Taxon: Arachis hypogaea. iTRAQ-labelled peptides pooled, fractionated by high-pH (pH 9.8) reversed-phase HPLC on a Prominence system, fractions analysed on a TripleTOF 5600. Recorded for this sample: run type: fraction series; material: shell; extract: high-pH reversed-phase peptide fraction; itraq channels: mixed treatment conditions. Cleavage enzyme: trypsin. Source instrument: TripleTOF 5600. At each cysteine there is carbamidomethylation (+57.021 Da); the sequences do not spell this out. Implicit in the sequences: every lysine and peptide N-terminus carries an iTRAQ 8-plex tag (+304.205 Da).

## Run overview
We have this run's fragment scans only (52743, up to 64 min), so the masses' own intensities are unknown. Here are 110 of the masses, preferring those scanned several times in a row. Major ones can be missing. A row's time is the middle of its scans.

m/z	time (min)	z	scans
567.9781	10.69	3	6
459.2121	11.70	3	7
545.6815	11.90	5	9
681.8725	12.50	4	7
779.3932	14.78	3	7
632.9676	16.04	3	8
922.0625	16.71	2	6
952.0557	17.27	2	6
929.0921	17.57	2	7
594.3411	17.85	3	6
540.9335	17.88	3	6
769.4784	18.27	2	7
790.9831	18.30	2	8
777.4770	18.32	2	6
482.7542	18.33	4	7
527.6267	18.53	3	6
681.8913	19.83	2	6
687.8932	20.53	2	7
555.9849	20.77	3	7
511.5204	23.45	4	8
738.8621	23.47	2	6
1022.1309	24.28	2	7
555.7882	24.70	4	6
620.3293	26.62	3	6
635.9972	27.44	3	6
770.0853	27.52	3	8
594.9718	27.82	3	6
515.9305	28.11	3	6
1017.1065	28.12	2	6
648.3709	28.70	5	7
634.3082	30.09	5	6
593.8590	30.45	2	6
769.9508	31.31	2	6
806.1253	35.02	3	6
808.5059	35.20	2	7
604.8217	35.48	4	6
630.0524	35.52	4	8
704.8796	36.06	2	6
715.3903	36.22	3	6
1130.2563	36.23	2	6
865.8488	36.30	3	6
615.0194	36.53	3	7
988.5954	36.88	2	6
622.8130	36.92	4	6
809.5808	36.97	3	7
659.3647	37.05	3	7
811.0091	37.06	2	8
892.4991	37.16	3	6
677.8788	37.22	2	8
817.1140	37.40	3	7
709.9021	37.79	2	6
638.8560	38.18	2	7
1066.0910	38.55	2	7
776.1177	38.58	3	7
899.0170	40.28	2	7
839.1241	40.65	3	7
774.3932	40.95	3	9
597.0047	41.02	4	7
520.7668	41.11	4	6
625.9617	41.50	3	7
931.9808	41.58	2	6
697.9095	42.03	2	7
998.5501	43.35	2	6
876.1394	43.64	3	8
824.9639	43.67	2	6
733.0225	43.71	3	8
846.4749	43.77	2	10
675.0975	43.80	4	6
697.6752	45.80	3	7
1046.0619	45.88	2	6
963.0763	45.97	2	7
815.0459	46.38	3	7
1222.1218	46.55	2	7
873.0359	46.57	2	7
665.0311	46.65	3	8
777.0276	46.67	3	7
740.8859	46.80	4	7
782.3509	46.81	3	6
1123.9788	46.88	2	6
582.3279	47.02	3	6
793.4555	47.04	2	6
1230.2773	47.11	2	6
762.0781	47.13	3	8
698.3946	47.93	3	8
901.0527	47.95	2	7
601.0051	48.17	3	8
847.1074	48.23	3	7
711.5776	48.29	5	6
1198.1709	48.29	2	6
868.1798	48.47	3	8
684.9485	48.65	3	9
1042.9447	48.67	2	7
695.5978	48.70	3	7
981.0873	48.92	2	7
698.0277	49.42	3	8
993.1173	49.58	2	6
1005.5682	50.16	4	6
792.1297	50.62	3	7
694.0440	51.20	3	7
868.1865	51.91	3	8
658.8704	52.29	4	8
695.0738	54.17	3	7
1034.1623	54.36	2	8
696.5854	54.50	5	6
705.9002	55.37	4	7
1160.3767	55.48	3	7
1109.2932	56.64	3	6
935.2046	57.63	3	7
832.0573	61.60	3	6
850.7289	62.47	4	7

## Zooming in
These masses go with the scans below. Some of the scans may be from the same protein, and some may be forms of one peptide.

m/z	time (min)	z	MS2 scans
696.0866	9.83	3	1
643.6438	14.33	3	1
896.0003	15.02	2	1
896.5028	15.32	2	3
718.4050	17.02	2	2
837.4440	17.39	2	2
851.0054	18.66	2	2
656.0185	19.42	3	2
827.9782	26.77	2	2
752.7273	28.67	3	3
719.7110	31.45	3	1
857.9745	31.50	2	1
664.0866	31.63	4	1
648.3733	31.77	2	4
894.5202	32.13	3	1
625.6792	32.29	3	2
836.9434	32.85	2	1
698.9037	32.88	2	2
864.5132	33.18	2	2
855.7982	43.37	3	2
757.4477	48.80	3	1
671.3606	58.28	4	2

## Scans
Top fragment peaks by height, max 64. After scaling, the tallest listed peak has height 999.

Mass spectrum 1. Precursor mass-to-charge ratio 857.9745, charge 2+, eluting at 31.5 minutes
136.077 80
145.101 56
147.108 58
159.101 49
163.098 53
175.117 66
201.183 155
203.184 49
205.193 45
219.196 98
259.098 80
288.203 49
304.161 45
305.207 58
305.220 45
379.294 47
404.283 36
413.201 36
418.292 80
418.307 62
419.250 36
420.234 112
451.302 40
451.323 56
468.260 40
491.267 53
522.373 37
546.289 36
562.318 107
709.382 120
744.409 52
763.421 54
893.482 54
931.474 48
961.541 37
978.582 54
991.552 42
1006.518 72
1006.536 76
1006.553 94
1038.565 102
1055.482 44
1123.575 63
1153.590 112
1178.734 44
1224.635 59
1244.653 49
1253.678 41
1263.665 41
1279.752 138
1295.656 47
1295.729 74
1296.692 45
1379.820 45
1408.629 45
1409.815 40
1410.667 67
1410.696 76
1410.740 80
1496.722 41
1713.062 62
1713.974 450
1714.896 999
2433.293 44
First choice: DAAFPSISFVNSR
Estimated confidence: 99%
Not ruled out: nothing close
Peak identities:
  175.117 y1
  420.234 b1
  562.318 b3
  709.382 b4
  893.482 b6
  1006.536 y9
  1006.553 b7
  1153.590 y10
  1224.635 y11
  1295.656 y12
  1714.896 precursor

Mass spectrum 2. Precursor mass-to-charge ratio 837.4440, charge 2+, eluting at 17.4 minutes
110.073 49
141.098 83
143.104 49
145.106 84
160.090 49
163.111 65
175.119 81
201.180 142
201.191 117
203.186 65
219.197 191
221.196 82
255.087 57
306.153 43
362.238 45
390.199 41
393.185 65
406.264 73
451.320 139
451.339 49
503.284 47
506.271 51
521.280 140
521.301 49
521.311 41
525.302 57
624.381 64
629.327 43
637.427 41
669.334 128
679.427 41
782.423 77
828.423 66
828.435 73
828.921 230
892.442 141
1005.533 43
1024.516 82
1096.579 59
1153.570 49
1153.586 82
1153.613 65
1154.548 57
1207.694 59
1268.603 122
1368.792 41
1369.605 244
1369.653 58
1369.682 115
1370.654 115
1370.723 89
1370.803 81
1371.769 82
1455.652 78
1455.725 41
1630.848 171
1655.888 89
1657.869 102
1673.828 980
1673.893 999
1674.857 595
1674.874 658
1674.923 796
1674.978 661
First choice: TDEQNIYISMR
Estimated confidence: 90%
Not ruled out: nothing close
Peak identities:
  175.119 y1
  393.185 y3
  406.264 b1
  503.284 b2-18
  506.271 y4
  521.280 b2
  669.334 y5
  782.423 y6
  828.423 precursor-18(2+)
  828.921 precursor-17(2+)
  892.442 b5
  1005.533 b6
  1024.516 y8
  1153.570 y9
  1268.603 y10

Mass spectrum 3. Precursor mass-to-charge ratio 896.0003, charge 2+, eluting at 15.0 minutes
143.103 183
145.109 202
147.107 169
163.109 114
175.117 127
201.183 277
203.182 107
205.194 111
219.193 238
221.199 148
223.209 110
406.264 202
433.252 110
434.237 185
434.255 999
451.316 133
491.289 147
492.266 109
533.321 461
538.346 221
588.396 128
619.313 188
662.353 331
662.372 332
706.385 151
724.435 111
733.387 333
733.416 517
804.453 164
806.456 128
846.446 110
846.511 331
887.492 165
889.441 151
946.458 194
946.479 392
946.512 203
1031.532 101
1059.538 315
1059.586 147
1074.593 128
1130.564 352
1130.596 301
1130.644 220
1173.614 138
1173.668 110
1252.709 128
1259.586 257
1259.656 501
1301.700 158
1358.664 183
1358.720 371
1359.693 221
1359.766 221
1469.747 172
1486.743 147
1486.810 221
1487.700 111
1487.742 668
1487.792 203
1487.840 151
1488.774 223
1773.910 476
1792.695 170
First choice: EVEAIGGIVQASASR
Estimated confidence: 90%
Not ruled out: nothing close
Peak identities:
  175.117 y1
  406.264 a1
  434.255 b1
  533.321 b2
  619.313 y6
  662.372 b3
  733.416 b4
  887.492 precursor-17(2+)

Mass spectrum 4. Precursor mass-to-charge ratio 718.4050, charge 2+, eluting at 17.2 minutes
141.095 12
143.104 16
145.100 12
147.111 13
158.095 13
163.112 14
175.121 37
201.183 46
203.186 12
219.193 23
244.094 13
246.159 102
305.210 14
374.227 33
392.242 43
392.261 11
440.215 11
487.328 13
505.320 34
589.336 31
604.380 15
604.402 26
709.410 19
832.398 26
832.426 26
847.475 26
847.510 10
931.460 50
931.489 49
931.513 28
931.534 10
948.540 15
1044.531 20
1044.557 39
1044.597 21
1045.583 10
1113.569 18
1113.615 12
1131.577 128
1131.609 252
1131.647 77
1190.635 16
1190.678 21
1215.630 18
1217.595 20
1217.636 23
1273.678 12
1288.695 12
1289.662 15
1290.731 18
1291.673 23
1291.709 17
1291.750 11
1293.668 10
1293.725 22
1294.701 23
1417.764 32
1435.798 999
First choice: SIVNETLEAR
Estimated confidence: 99%
Not ruled out: nothing close
Peak identities:
  158.095 y1-17
  175.121 y1
  246.159 y2
  392.242 b1
  487.328 b2-18
  505.320 b2
  589.336 y5
  604.402 b3
  709.410 precursor-18(2+)
  832.426 y7
  847.475 b5
  931.489 y8
  931.513 b6-17
  948.540 b6
  1044.557 y9
  1044.597 b7-17
  1190.678 b8

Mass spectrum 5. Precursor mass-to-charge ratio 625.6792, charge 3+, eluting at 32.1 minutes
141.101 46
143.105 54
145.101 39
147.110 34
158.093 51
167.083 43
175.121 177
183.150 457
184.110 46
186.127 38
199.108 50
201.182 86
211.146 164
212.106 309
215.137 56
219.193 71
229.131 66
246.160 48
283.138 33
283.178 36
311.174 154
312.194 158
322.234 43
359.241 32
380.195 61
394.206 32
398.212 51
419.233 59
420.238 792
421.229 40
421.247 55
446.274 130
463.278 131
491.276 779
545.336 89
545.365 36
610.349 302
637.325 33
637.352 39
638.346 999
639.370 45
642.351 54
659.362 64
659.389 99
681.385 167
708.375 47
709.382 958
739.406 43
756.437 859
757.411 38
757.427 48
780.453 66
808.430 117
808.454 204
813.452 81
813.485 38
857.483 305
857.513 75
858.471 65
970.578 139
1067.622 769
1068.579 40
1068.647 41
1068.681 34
First choice: DAFAVPITPNVSLAR
Estimated confidence: 99%
Not ruled out: nothing close
Peak identities:
  158.093 y1-17
  175.121 y1
  183.150 int PI-28
  199.108 int TP
  211.146 int PI
  229.131 y2-17
  246.160 y2
  311.174 int PNV
  312.194 int PIT
  359.241 y3
  420.238 b1
  446.274 y4
  463.278 a2
  491.276 b2
  545.336 y5
  610.349 a3
  638.346 b3
  642.351 y6-17
  659.389 y6
  681.385 a4
  709.382 b4
  739.406 y7-17
  756.437 y7
  780.453 a5
  808.454 b5
  857.483 y8
  970.578 y9
  1067.622 y10

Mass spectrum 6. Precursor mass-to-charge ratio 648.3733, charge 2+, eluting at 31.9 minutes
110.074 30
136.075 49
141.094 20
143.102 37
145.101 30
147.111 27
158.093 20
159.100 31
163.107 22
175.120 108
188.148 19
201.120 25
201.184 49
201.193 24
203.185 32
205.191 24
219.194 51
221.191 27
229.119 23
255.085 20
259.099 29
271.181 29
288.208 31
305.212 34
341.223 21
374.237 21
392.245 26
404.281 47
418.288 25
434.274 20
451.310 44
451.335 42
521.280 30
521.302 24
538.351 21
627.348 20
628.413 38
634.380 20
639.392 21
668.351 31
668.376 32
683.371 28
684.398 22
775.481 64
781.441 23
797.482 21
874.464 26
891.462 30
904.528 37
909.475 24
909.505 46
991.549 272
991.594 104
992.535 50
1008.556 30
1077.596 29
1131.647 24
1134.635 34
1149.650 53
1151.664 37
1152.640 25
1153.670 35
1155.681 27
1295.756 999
First choice: SEFLQVLR
Estimated confidence: 99%
Not ruled out: nothing close
Peak identities:
  158.093 y1-17
  175.120 y1
  271.181 y2-17
  288.208 y2
  305.212 tag ion
  392.245 b1
  521.280 b2
  628.413 y5
  639.392 precursor-18(2+)
  668.351 b3
  775.481 y6
  781.441 b4
  904.528 y7
  909.505 b5
  991.549 b6-17
  1008.556 b6
  1295.756 precursor

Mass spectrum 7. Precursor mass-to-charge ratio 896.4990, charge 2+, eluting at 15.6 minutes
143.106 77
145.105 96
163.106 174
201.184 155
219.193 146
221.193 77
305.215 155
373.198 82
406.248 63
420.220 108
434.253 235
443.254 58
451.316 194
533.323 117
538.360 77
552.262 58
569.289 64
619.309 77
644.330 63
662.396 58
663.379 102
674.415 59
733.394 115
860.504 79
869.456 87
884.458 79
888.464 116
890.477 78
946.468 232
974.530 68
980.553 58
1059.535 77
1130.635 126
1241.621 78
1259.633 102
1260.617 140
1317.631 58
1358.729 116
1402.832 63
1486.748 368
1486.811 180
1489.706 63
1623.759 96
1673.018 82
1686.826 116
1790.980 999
First choice: EVEAIGGNVQASASR
Estimated confidence: 90%
Not ruled out: nothing close
Peak identities:
  420.220 y4
  434.253 b1
  533.323 b2
  619.309 y6
  733.394 b4
  946.468 y10
  1241.621 y13-18
  1259.633 y13

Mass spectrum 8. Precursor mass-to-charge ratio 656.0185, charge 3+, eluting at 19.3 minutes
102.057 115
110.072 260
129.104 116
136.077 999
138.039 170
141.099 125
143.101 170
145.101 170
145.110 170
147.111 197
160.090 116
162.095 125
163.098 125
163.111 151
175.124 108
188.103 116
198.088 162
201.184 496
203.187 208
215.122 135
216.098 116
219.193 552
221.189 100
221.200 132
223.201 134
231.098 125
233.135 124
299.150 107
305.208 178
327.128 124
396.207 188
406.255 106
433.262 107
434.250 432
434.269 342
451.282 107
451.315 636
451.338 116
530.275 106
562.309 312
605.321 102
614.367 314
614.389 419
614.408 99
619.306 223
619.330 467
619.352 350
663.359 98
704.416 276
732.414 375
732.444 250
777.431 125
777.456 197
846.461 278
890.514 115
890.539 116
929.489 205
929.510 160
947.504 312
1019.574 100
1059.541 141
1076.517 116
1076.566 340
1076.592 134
First choice: EQGLNTELYYK
Estimated confidence: 99%
Not ruled out: nothing close
Peak identities:
  136.077 Y immonium
  406.255 a1
  434.250 b1
  451.315 y1
  562.309 b2
  614.389 y2
  619.330 b3
  732.414 b4
  777.456 y3
  846.461 b5
  890.539 y4
  929.489 b6-18
  947.504 b6
  1019.574 y5
  1059.541 b7-17
  1076.566 b7

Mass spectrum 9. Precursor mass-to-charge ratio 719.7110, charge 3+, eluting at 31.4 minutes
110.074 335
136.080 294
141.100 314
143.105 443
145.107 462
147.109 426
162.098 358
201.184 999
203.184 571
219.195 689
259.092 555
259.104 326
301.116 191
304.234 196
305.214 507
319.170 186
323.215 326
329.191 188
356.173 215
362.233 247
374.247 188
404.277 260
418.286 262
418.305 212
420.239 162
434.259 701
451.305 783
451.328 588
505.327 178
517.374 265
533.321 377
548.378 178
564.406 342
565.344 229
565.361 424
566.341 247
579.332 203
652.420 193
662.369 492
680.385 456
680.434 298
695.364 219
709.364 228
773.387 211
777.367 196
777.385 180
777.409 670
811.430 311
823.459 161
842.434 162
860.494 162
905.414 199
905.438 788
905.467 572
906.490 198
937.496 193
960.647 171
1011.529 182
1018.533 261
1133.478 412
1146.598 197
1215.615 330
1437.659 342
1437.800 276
First choice: EVEDQLQSLMN[Deamidated]NK
Estimated confidence: 80%
Not ruled out: EVEDQLQSLMNN[Deamidated]K, 20%
Localization is not certain.
Peak identities (first sequence):
  305.214 tag ion
  434.259 b1
  505.327 a2
  533.321 b2
  565.361 y2
  662.369 b3
  680.385 y3
  777.385 b4
  811.430 y4
  905.438 b5
  1011.529 y6
  1018.533 b6
  1146.598 b7
  1215.615 b8-18

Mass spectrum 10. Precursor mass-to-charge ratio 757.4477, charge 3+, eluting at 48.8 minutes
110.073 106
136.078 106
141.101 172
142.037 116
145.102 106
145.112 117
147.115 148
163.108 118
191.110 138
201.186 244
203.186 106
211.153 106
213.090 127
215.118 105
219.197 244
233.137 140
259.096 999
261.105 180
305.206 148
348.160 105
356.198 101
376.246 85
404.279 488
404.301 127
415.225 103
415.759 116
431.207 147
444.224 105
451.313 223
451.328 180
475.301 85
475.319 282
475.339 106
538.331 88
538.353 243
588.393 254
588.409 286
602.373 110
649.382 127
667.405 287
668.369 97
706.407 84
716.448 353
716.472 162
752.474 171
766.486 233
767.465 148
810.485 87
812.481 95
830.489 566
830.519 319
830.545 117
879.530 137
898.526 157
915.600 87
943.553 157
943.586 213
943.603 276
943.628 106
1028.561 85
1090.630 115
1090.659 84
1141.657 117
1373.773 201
First choice: VALQNIFAETLVESK
Estimated confidence: 99%
Not ruled out: nothing close
Peak identities:
  404.279 b1
  451.313 y1
  475.319 b2
  538.353 y2
  588.409 b3
  649.382 y3-18
  667.405 y3
  716.472 b4
  812.481 b5-18
  830.489 b5
  879.530 y5
  898.526 y13(2+)
  915.600 a6
  943.586 b6
  1090.659 b7
  1373.773 b10-18

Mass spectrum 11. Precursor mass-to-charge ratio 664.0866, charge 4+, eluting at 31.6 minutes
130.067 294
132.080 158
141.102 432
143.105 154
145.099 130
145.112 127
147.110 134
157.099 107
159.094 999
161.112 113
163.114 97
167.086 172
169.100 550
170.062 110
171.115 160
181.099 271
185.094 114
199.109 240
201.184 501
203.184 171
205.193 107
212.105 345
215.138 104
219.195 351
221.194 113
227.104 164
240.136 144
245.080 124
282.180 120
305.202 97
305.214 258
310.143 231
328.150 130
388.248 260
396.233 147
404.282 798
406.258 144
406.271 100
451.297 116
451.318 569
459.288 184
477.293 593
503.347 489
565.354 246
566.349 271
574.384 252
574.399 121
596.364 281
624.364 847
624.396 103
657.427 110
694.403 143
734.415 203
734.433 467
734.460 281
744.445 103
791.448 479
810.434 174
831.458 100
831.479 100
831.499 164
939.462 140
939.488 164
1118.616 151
First choice: TAFWENEAPALPTEPENK via the M+1 peak
Estimated confidence: 40%
Not ruled out: TAFWEN[Deamidated]EAPALPTEPENK, 40%; another sequence or form, 20%
The extra dalton could be deamidation or an isotope peak.
Peak identities (first sequence):
  159.094 W immonium
  282.180 int PAL
  305.214 tag ion
  328.150 int PTE
  396.233 y4(2+)
  406.258 b1
  451.318 y1
  459.288 b2-18
  477.293 b2
  565.354 y2
  596.364 a3
  624.364 b3
  694.403 y3
  791.448 y4
  810.434 b4
  939.488 b5
  1118.616 y7

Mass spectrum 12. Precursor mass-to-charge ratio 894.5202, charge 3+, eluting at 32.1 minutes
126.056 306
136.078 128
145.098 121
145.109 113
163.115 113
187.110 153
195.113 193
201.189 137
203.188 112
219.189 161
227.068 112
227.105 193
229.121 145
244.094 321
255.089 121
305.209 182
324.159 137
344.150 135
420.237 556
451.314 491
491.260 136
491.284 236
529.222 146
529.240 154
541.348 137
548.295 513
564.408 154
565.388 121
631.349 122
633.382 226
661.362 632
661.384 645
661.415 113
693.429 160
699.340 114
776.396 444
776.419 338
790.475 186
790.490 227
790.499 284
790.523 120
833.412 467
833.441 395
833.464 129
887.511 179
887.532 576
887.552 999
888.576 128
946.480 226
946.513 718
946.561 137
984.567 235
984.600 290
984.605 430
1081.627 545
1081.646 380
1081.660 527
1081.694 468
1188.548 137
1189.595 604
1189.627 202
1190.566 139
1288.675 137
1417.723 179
First choice: DAGINGIQDVEALPPPPEIK
Estimated confidence: 99%
Not ruled out: nothing close
Peak identities:
  324.159 int PPE
  420.237 b1
  451.314 y1
  491.284 b2
  548.295 b3
  564.408 y2
  631.349 int PPPPEI
  633.382 y9(2+)
  661.384 b4
  790.499 y4
  887.552 y5
  984.605 y6
  1081.660 y7

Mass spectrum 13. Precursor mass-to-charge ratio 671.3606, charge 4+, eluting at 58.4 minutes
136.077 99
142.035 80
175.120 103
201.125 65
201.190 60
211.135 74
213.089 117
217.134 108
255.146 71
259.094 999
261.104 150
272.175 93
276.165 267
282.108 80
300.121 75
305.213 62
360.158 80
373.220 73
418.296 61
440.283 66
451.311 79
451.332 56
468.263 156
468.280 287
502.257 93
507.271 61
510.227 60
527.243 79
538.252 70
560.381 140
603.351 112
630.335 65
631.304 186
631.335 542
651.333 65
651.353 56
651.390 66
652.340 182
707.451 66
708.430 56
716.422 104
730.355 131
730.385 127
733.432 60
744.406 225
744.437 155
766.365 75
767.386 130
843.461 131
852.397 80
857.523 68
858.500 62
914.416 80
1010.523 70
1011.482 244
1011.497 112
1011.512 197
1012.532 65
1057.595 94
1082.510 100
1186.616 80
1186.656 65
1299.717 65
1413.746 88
First choice: YYILPDSLNLETLLVEETPR
Estimated confidence: 99%
Not ruled out: nothing close
Peak identities:
  136.077 Y immonium
  175.120 y1
  255.146 y2-17
  272.175 y2
  282.108 int PDS-18
  300.121 int PDS
  305.213 tag ion
  373.220 y3
  440.283 a1
  468.280 b1
  502.257 y4
  603.351 a2
  631.304 y5
  631.335 b2
  716.422 a3
  730.385 y6
  744.437 b3
  843.461 y7
  857.523 b4
  1057.595 y9
  1186.616 y10
  1299.717 y11
  1413.746 y12

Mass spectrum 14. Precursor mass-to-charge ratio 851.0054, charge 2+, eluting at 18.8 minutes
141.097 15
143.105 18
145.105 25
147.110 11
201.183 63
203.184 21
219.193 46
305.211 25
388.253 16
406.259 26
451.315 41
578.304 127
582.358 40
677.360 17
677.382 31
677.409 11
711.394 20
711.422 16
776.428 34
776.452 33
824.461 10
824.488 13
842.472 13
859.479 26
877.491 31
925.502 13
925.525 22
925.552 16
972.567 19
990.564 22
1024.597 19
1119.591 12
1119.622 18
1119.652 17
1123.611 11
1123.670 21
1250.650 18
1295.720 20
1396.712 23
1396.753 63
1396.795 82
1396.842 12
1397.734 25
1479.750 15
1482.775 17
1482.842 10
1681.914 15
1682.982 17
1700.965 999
First choice: TGDVVTIEMK
Estimated confidence: 99%
Not ruled out: nothing close
Peak identities:
  305.211 tag ion
  406.259 b1
  451.315 y1
  578.304 b3
  582.358 y2
  677.382 b4
  711.394 y3
  776.452 b5
  824.488 y4
  842.472 precursor-17(2+)
  859.479 b6-18
  877.491 b6
  925.525 y5
  972.567 b7-18
  990.564 b7
  1024.597 y6
  1119.622 b8
  1123.670 y7
  1250.650 b9
  1295.720 y9
  1700.965 precursor

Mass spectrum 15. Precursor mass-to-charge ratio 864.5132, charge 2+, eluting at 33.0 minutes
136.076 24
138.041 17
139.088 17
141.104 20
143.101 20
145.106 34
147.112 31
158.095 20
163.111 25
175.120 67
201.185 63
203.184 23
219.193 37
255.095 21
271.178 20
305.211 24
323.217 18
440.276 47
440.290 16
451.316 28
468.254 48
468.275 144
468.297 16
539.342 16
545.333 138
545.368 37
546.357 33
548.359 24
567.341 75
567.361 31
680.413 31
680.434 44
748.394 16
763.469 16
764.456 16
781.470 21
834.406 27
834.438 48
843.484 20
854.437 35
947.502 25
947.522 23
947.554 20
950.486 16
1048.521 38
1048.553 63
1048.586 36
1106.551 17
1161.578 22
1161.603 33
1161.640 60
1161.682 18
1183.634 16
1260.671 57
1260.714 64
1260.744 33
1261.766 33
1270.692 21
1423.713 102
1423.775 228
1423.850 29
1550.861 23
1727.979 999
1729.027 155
First choice: YVITLSSDGSILR
Estimated confidence: 99%
Not ruled out: nothing close
Peak identities:
  136.076 Y immonium
  158.095 y1-17
  175.120 y1
  271.178 y2-17
  305.211 tag ion
  440.276 a1
  468.275 b1
  539.342 a2
  545.333 y5
  567.341 b2
  680.434 b3
  763.469 b4-18
  781.470 b4
  834.438 y8
  947.522 y9
  1048.553 y10
  1161.640 y11
  1183.634 b8
  1260.714 y12
  1727.979 precursor

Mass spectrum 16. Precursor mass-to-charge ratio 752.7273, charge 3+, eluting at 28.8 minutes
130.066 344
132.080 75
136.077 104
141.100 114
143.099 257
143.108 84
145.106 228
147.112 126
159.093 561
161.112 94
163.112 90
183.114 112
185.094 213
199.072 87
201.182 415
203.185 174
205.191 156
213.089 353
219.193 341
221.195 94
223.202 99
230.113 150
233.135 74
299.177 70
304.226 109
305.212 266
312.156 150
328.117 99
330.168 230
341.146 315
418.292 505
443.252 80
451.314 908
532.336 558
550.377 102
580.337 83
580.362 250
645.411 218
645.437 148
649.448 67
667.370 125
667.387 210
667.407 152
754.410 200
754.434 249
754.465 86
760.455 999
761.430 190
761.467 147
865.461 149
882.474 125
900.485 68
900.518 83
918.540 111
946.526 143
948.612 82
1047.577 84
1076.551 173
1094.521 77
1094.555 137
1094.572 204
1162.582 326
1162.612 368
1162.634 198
First choice: LNLDWTDPDQSSEK
Estimated confidence: 99%
Not ruled out: nothing close
Peak identities:
  159.093 W immonium
  305.212 tag ion
  341.146 int PDQ
  418.292 b1
  451.314 y1
  532.336 b2
  580.362 y2
  645.411 b3
  667.387 y3
  754.434 y4
  760.455 b4
  865.461 y5-17
  882.474 y5
  946.526 b5
  1047.577 b6
  1076.551 y7-18
  1094.555 y7
  1162.612 b7

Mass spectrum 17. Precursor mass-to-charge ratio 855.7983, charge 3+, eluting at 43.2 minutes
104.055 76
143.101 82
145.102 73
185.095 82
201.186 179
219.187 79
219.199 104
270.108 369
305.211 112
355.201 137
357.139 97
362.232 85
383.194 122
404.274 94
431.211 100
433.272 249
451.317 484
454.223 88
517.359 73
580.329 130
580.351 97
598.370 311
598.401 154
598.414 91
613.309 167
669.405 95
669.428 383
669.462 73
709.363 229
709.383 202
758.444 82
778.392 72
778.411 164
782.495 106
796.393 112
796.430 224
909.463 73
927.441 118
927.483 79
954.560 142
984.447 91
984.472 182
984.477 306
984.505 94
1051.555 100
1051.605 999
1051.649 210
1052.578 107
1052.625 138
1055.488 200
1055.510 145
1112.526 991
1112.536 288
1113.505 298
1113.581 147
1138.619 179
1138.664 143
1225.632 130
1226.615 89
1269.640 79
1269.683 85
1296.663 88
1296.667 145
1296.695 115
First choice: GAFESMGAGLAMSPGDIAFK
Estimated confidence: 99%
Not ruled out: nothing close
Peak identities:
  104.055 M immonium
  270.108 int PGD
  305.211 tag ion
  357.139 int SPGD
  362.232 b1
  383.194 int PGDI
  433.272 b2
  451.317 y1
  580.329 b3
  669.428 y3
  709.383 b4
  778.411 b5-18
  782.495 y4
  796.430 b5
  927.441 b6
  954.560 y6
  984.477 b7
  984.505 y17-18(2+)
  1051.605 y7
  1055.510 b8
  1112.536 b9
  1138.619 y8
  1225.632 b10
  1269.683 y9
  1296.663 b11

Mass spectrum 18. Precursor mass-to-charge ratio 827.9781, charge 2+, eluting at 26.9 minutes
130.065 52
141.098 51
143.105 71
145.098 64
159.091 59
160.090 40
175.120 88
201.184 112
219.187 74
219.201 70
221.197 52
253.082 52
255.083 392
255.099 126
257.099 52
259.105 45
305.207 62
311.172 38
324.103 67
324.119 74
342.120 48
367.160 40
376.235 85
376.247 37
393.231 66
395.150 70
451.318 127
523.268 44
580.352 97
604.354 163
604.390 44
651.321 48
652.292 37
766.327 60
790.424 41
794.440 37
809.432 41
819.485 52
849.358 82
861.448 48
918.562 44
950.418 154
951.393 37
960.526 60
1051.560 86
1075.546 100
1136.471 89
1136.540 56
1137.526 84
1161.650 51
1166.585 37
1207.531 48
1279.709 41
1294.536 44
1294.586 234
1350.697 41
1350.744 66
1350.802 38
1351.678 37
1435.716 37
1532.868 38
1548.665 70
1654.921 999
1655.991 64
First choice: ALDWAVDEK
Estimated confidence: 90%
Not ruled out: nothing close
Peak identities:
  159.091 W immonium
  305.207 tag ion
  376.247 b1
  451.318 y1
  580.352 y2
  604.354 b3
  790.424 b4
  794.440 y4
  960.526 b6
  1051.560 y6
  1075.546 b7
  1166.585 y7

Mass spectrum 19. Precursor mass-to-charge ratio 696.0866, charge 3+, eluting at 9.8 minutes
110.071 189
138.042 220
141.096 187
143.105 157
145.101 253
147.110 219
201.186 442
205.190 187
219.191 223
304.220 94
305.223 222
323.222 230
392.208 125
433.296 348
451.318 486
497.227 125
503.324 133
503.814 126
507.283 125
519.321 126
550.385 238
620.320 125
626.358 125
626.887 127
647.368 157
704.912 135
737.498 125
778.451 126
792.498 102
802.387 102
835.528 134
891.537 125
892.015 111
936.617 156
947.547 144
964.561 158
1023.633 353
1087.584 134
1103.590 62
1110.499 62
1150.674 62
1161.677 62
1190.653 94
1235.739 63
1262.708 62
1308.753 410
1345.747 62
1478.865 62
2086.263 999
First choice: KGAASVEGVEVK
Estimated confidence: 99%
Not ruled out: nothing close
Peak identities:
  433.296 b3(2+)
  451.318 y1
  503.324 b5-18(2+)
  503.814 b5-17(2+)
  550.385 y2
  835.528 y5
  936.617 b4
  947.547 y6-17
  964.561 y6
  1023.633 b5
  1150.674 y8
  1308.753 b8
  2086.263 precursor

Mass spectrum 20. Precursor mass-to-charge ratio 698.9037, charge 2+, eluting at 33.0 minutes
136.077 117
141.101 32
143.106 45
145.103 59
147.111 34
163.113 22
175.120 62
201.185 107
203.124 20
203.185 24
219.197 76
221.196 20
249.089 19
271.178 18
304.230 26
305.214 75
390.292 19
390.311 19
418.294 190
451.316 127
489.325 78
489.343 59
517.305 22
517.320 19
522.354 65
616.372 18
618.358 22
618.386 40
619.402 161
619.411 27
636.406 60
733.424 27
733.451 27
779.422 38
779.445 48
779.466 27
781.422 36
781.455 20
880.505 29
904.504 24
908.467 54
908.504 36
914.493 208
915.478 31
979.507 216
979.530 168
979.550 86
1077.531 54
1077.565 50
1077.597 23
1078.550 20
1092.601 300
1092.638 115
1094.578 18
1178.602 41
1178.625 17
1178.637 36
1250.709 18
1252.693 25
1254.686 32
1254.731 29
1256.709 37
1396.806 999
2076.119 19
First choice: IAEYVTQLR
Estimated confidence: 99%
Not ruled out: nothing close
Peak identities:
  136.077 Y immonium
  175.120 y1
  271.178 y2-17
  305.214 tag ion
  418.294 b1
  489.325 b2
  517.305 y4
  616.372 y5
  618.386 b3
  779.445 y6
  781.455 b4
  880.505 b5
  908.467 y7
  979.530 y8
  1092.601 b7-17
  1396.806 precursor

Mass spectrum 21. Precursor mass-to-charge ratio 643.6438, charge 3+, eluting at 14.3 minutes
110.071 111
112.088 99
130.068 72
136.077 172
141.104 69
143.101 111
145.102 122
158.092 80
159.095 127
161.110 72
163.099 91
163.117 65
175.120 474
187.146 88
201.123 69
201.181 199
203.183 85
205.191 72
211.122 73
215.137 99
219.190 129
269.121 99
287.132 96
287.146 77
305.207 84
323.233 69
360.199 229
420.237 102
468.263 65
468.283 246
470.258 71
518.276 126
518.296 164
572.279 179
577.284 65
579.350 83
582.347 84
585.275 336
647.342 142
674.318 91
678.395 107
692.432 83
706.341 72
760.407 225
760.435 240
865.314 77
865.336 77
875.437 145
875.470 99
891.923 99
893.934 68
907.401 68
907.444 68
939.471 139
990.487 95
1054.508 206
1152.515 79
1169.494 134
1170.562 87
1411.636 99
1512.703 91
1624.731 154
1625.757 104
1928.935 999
First choice: YAREDDDLETLER
Estimated confidence: 99%
Not ruled out: nothing close
Peak identities:
  112.088 R-17 immonium
  136.077 Y immonium
  158.092 y1-17
  175.120 y1
  287.132 y2-17
  468.283 b1
  518.296 y4
  585.275 b7(2+)
  647.342 y5
  678.395 b3-17
  706.341 b9(2+)
  760.407 y6
  875.437 y7
  939.471 b5
  990.487 y8
  1054.508 b6
  1152.515 b7-17
  1512.703 b10

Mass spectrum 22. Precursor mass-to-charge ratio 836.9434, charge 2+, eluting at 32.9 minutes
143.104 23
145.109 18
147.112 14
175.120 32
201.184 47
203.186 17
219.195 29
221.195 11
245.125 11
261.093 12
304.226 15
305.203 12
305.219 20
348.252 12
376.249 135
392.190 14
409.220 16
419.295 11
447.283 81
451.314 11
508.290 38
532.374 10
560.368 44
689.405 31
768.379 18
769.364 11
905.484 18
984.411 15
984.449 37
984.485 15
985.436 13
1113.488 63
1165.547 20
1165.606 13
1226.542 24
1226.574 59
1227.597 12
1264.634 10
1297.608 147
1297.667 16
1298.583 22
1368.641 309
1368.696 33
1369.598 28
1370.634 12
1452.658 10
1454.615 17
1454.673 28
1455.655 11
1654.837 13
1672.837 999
First choice: AAIESEMEVFSR
Estimated confidence: 99%
Not ruled out: nothing close
Peak identities:
  175.120 y1
  245.125 y2-17
  348.252 a1
  376.249 b1
  392.190 y3-17
  409.220 y3
  419.295 a2
  447.283 b2
  508.290 y4
  532.374 a3
  560.368 b3
  689.405 b4
  768.379 y6
  905.484 b6
  984.449 y8
  1113.488 y9
  1226.574 y10
  1264.634 b9
  1297.608 y11

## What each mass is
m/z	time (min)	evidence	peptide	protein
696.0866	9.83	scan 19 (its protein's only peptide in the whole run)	KGAASVEGVEVK	NAD(P)H dehydrogenase (quinone) (A0A444Y536) (rests on one peptide)
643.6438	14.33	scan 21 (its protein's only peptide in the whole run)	YAREDDDLETLER	Transmembrane 9 superfamily member (A0A445DN75) (rests on one peptide)
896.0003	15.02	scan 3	EVEAIGGIVQASASR	Complex III subunit II (A0A445A372)
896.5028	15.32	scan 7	EVEAIGGNVQASASR	a variant or close relative of Complex III subunit II (A0A445A372)
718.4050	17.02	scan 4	SIVNETLEAR	Uncharacterized protein (A0A445B100)
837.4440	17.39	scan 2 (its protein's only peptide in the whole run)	TDEQNIYISMR	Rieske domain-containing protein (A0A444Z865) (rests on one peptide)
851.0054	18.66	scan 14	TGDVVTIEMK	3-isopropylmalate dehydratase (A0A445BQI5)
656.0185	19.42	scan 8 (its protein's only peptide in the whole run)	EQGLNTELYYK	Eukaryotic translation initiation factor 5B (A0A445BDH9) (rests on one peptide)
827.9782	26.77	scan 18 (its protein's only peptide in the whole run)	ALDWAVDEK	Clp R domain-containing protein (A0A444YY37) (rests on one peptide)
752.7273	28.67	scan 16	LNLDWTDPDQSSEK	Uncharacterized protein (A0A445B100)
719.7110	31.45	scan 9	EVEDQLQSLMN[Deamidated]NK (site uncertain)	SLH domain-containing protein (A0A444YXI4)
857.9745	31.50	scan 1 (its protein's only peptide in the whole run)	DAAFPSISFVNSR	DUF5110 domain-containing protein (A0A444WVB5) (rests on one peptide)
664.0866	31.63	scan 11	TAFWENEAPALPTEPENK via the M+1 peak (only a guess)	HMA domain-containing protein (A0A445AH09), if the peptide is right
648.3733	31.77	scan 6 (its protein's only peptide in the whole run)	SEFLQVLR	Peptidase S9 prolyl oligopeptidase catalytic domain-containing protein (A0A445B4E2) (rests on one peptide)
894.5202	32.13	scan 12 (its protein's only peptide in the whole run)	DAGINGIQDVEALPPPPEIK	diphosphomevalonate decarboxylase (A0A444XUN0) (rests on one peptide)
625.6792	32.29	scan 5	DAFAVPITPNVSLAR	Ferritin (A0A445AKT4)
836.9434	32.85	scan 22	AAIESEMEVFSR	SLH domain-containing protein (A0A444YXI4)
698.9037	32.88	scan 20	IAEYVTQLR	Ferritin (A0A445AKT4)
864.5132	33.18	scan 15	YVITLSSDGSILR	ER membrane protein complex subunit 1 (A0A445B4I2)
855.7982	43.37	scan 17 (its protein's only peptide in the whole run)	GAFESMGAGLAMSPGDIAFK	Metalloenzyme domain-containing protein (A0A445DAV0) (rests on one peptide)
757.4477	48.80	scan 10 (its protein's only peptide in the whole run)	VALQNIFAETLVESK	histone acetyltransferase (A0A445DQM7) (rests on one peptide)
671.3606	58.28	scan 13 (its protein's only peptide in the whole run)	YYILPDSLNLETLLVEETPR	Small nuclear ribonucleoprotein Sm D1 (A0A445CKR6) (rests on one peptide)

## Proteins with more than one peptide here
- Scans 3 and 7: 2 peptides of Complex III subunit II (Ahy_B03g066122, A0A445A372) or of its close relatives.
- Scans 4 and 16: 2 peptides of Uncharacterized protein (Ahy_A10g046936, A0A445B100). These scans cover residues 204-217 and 249-258 of its 373 residues.
- Scans 5 and 20: 2 peptides of Ferritin (Ahy_B02g061339, A0A445AKT4). These scans cover residues 72-86 and 229-237 of its 259 residues.
- Scans 9 and 22: 2 peptides of SLH domain-containing protein (Ahy_B05g073956, A0A444YXI4). These scans cover residues 717-728 and 732-744 of its 950 residues.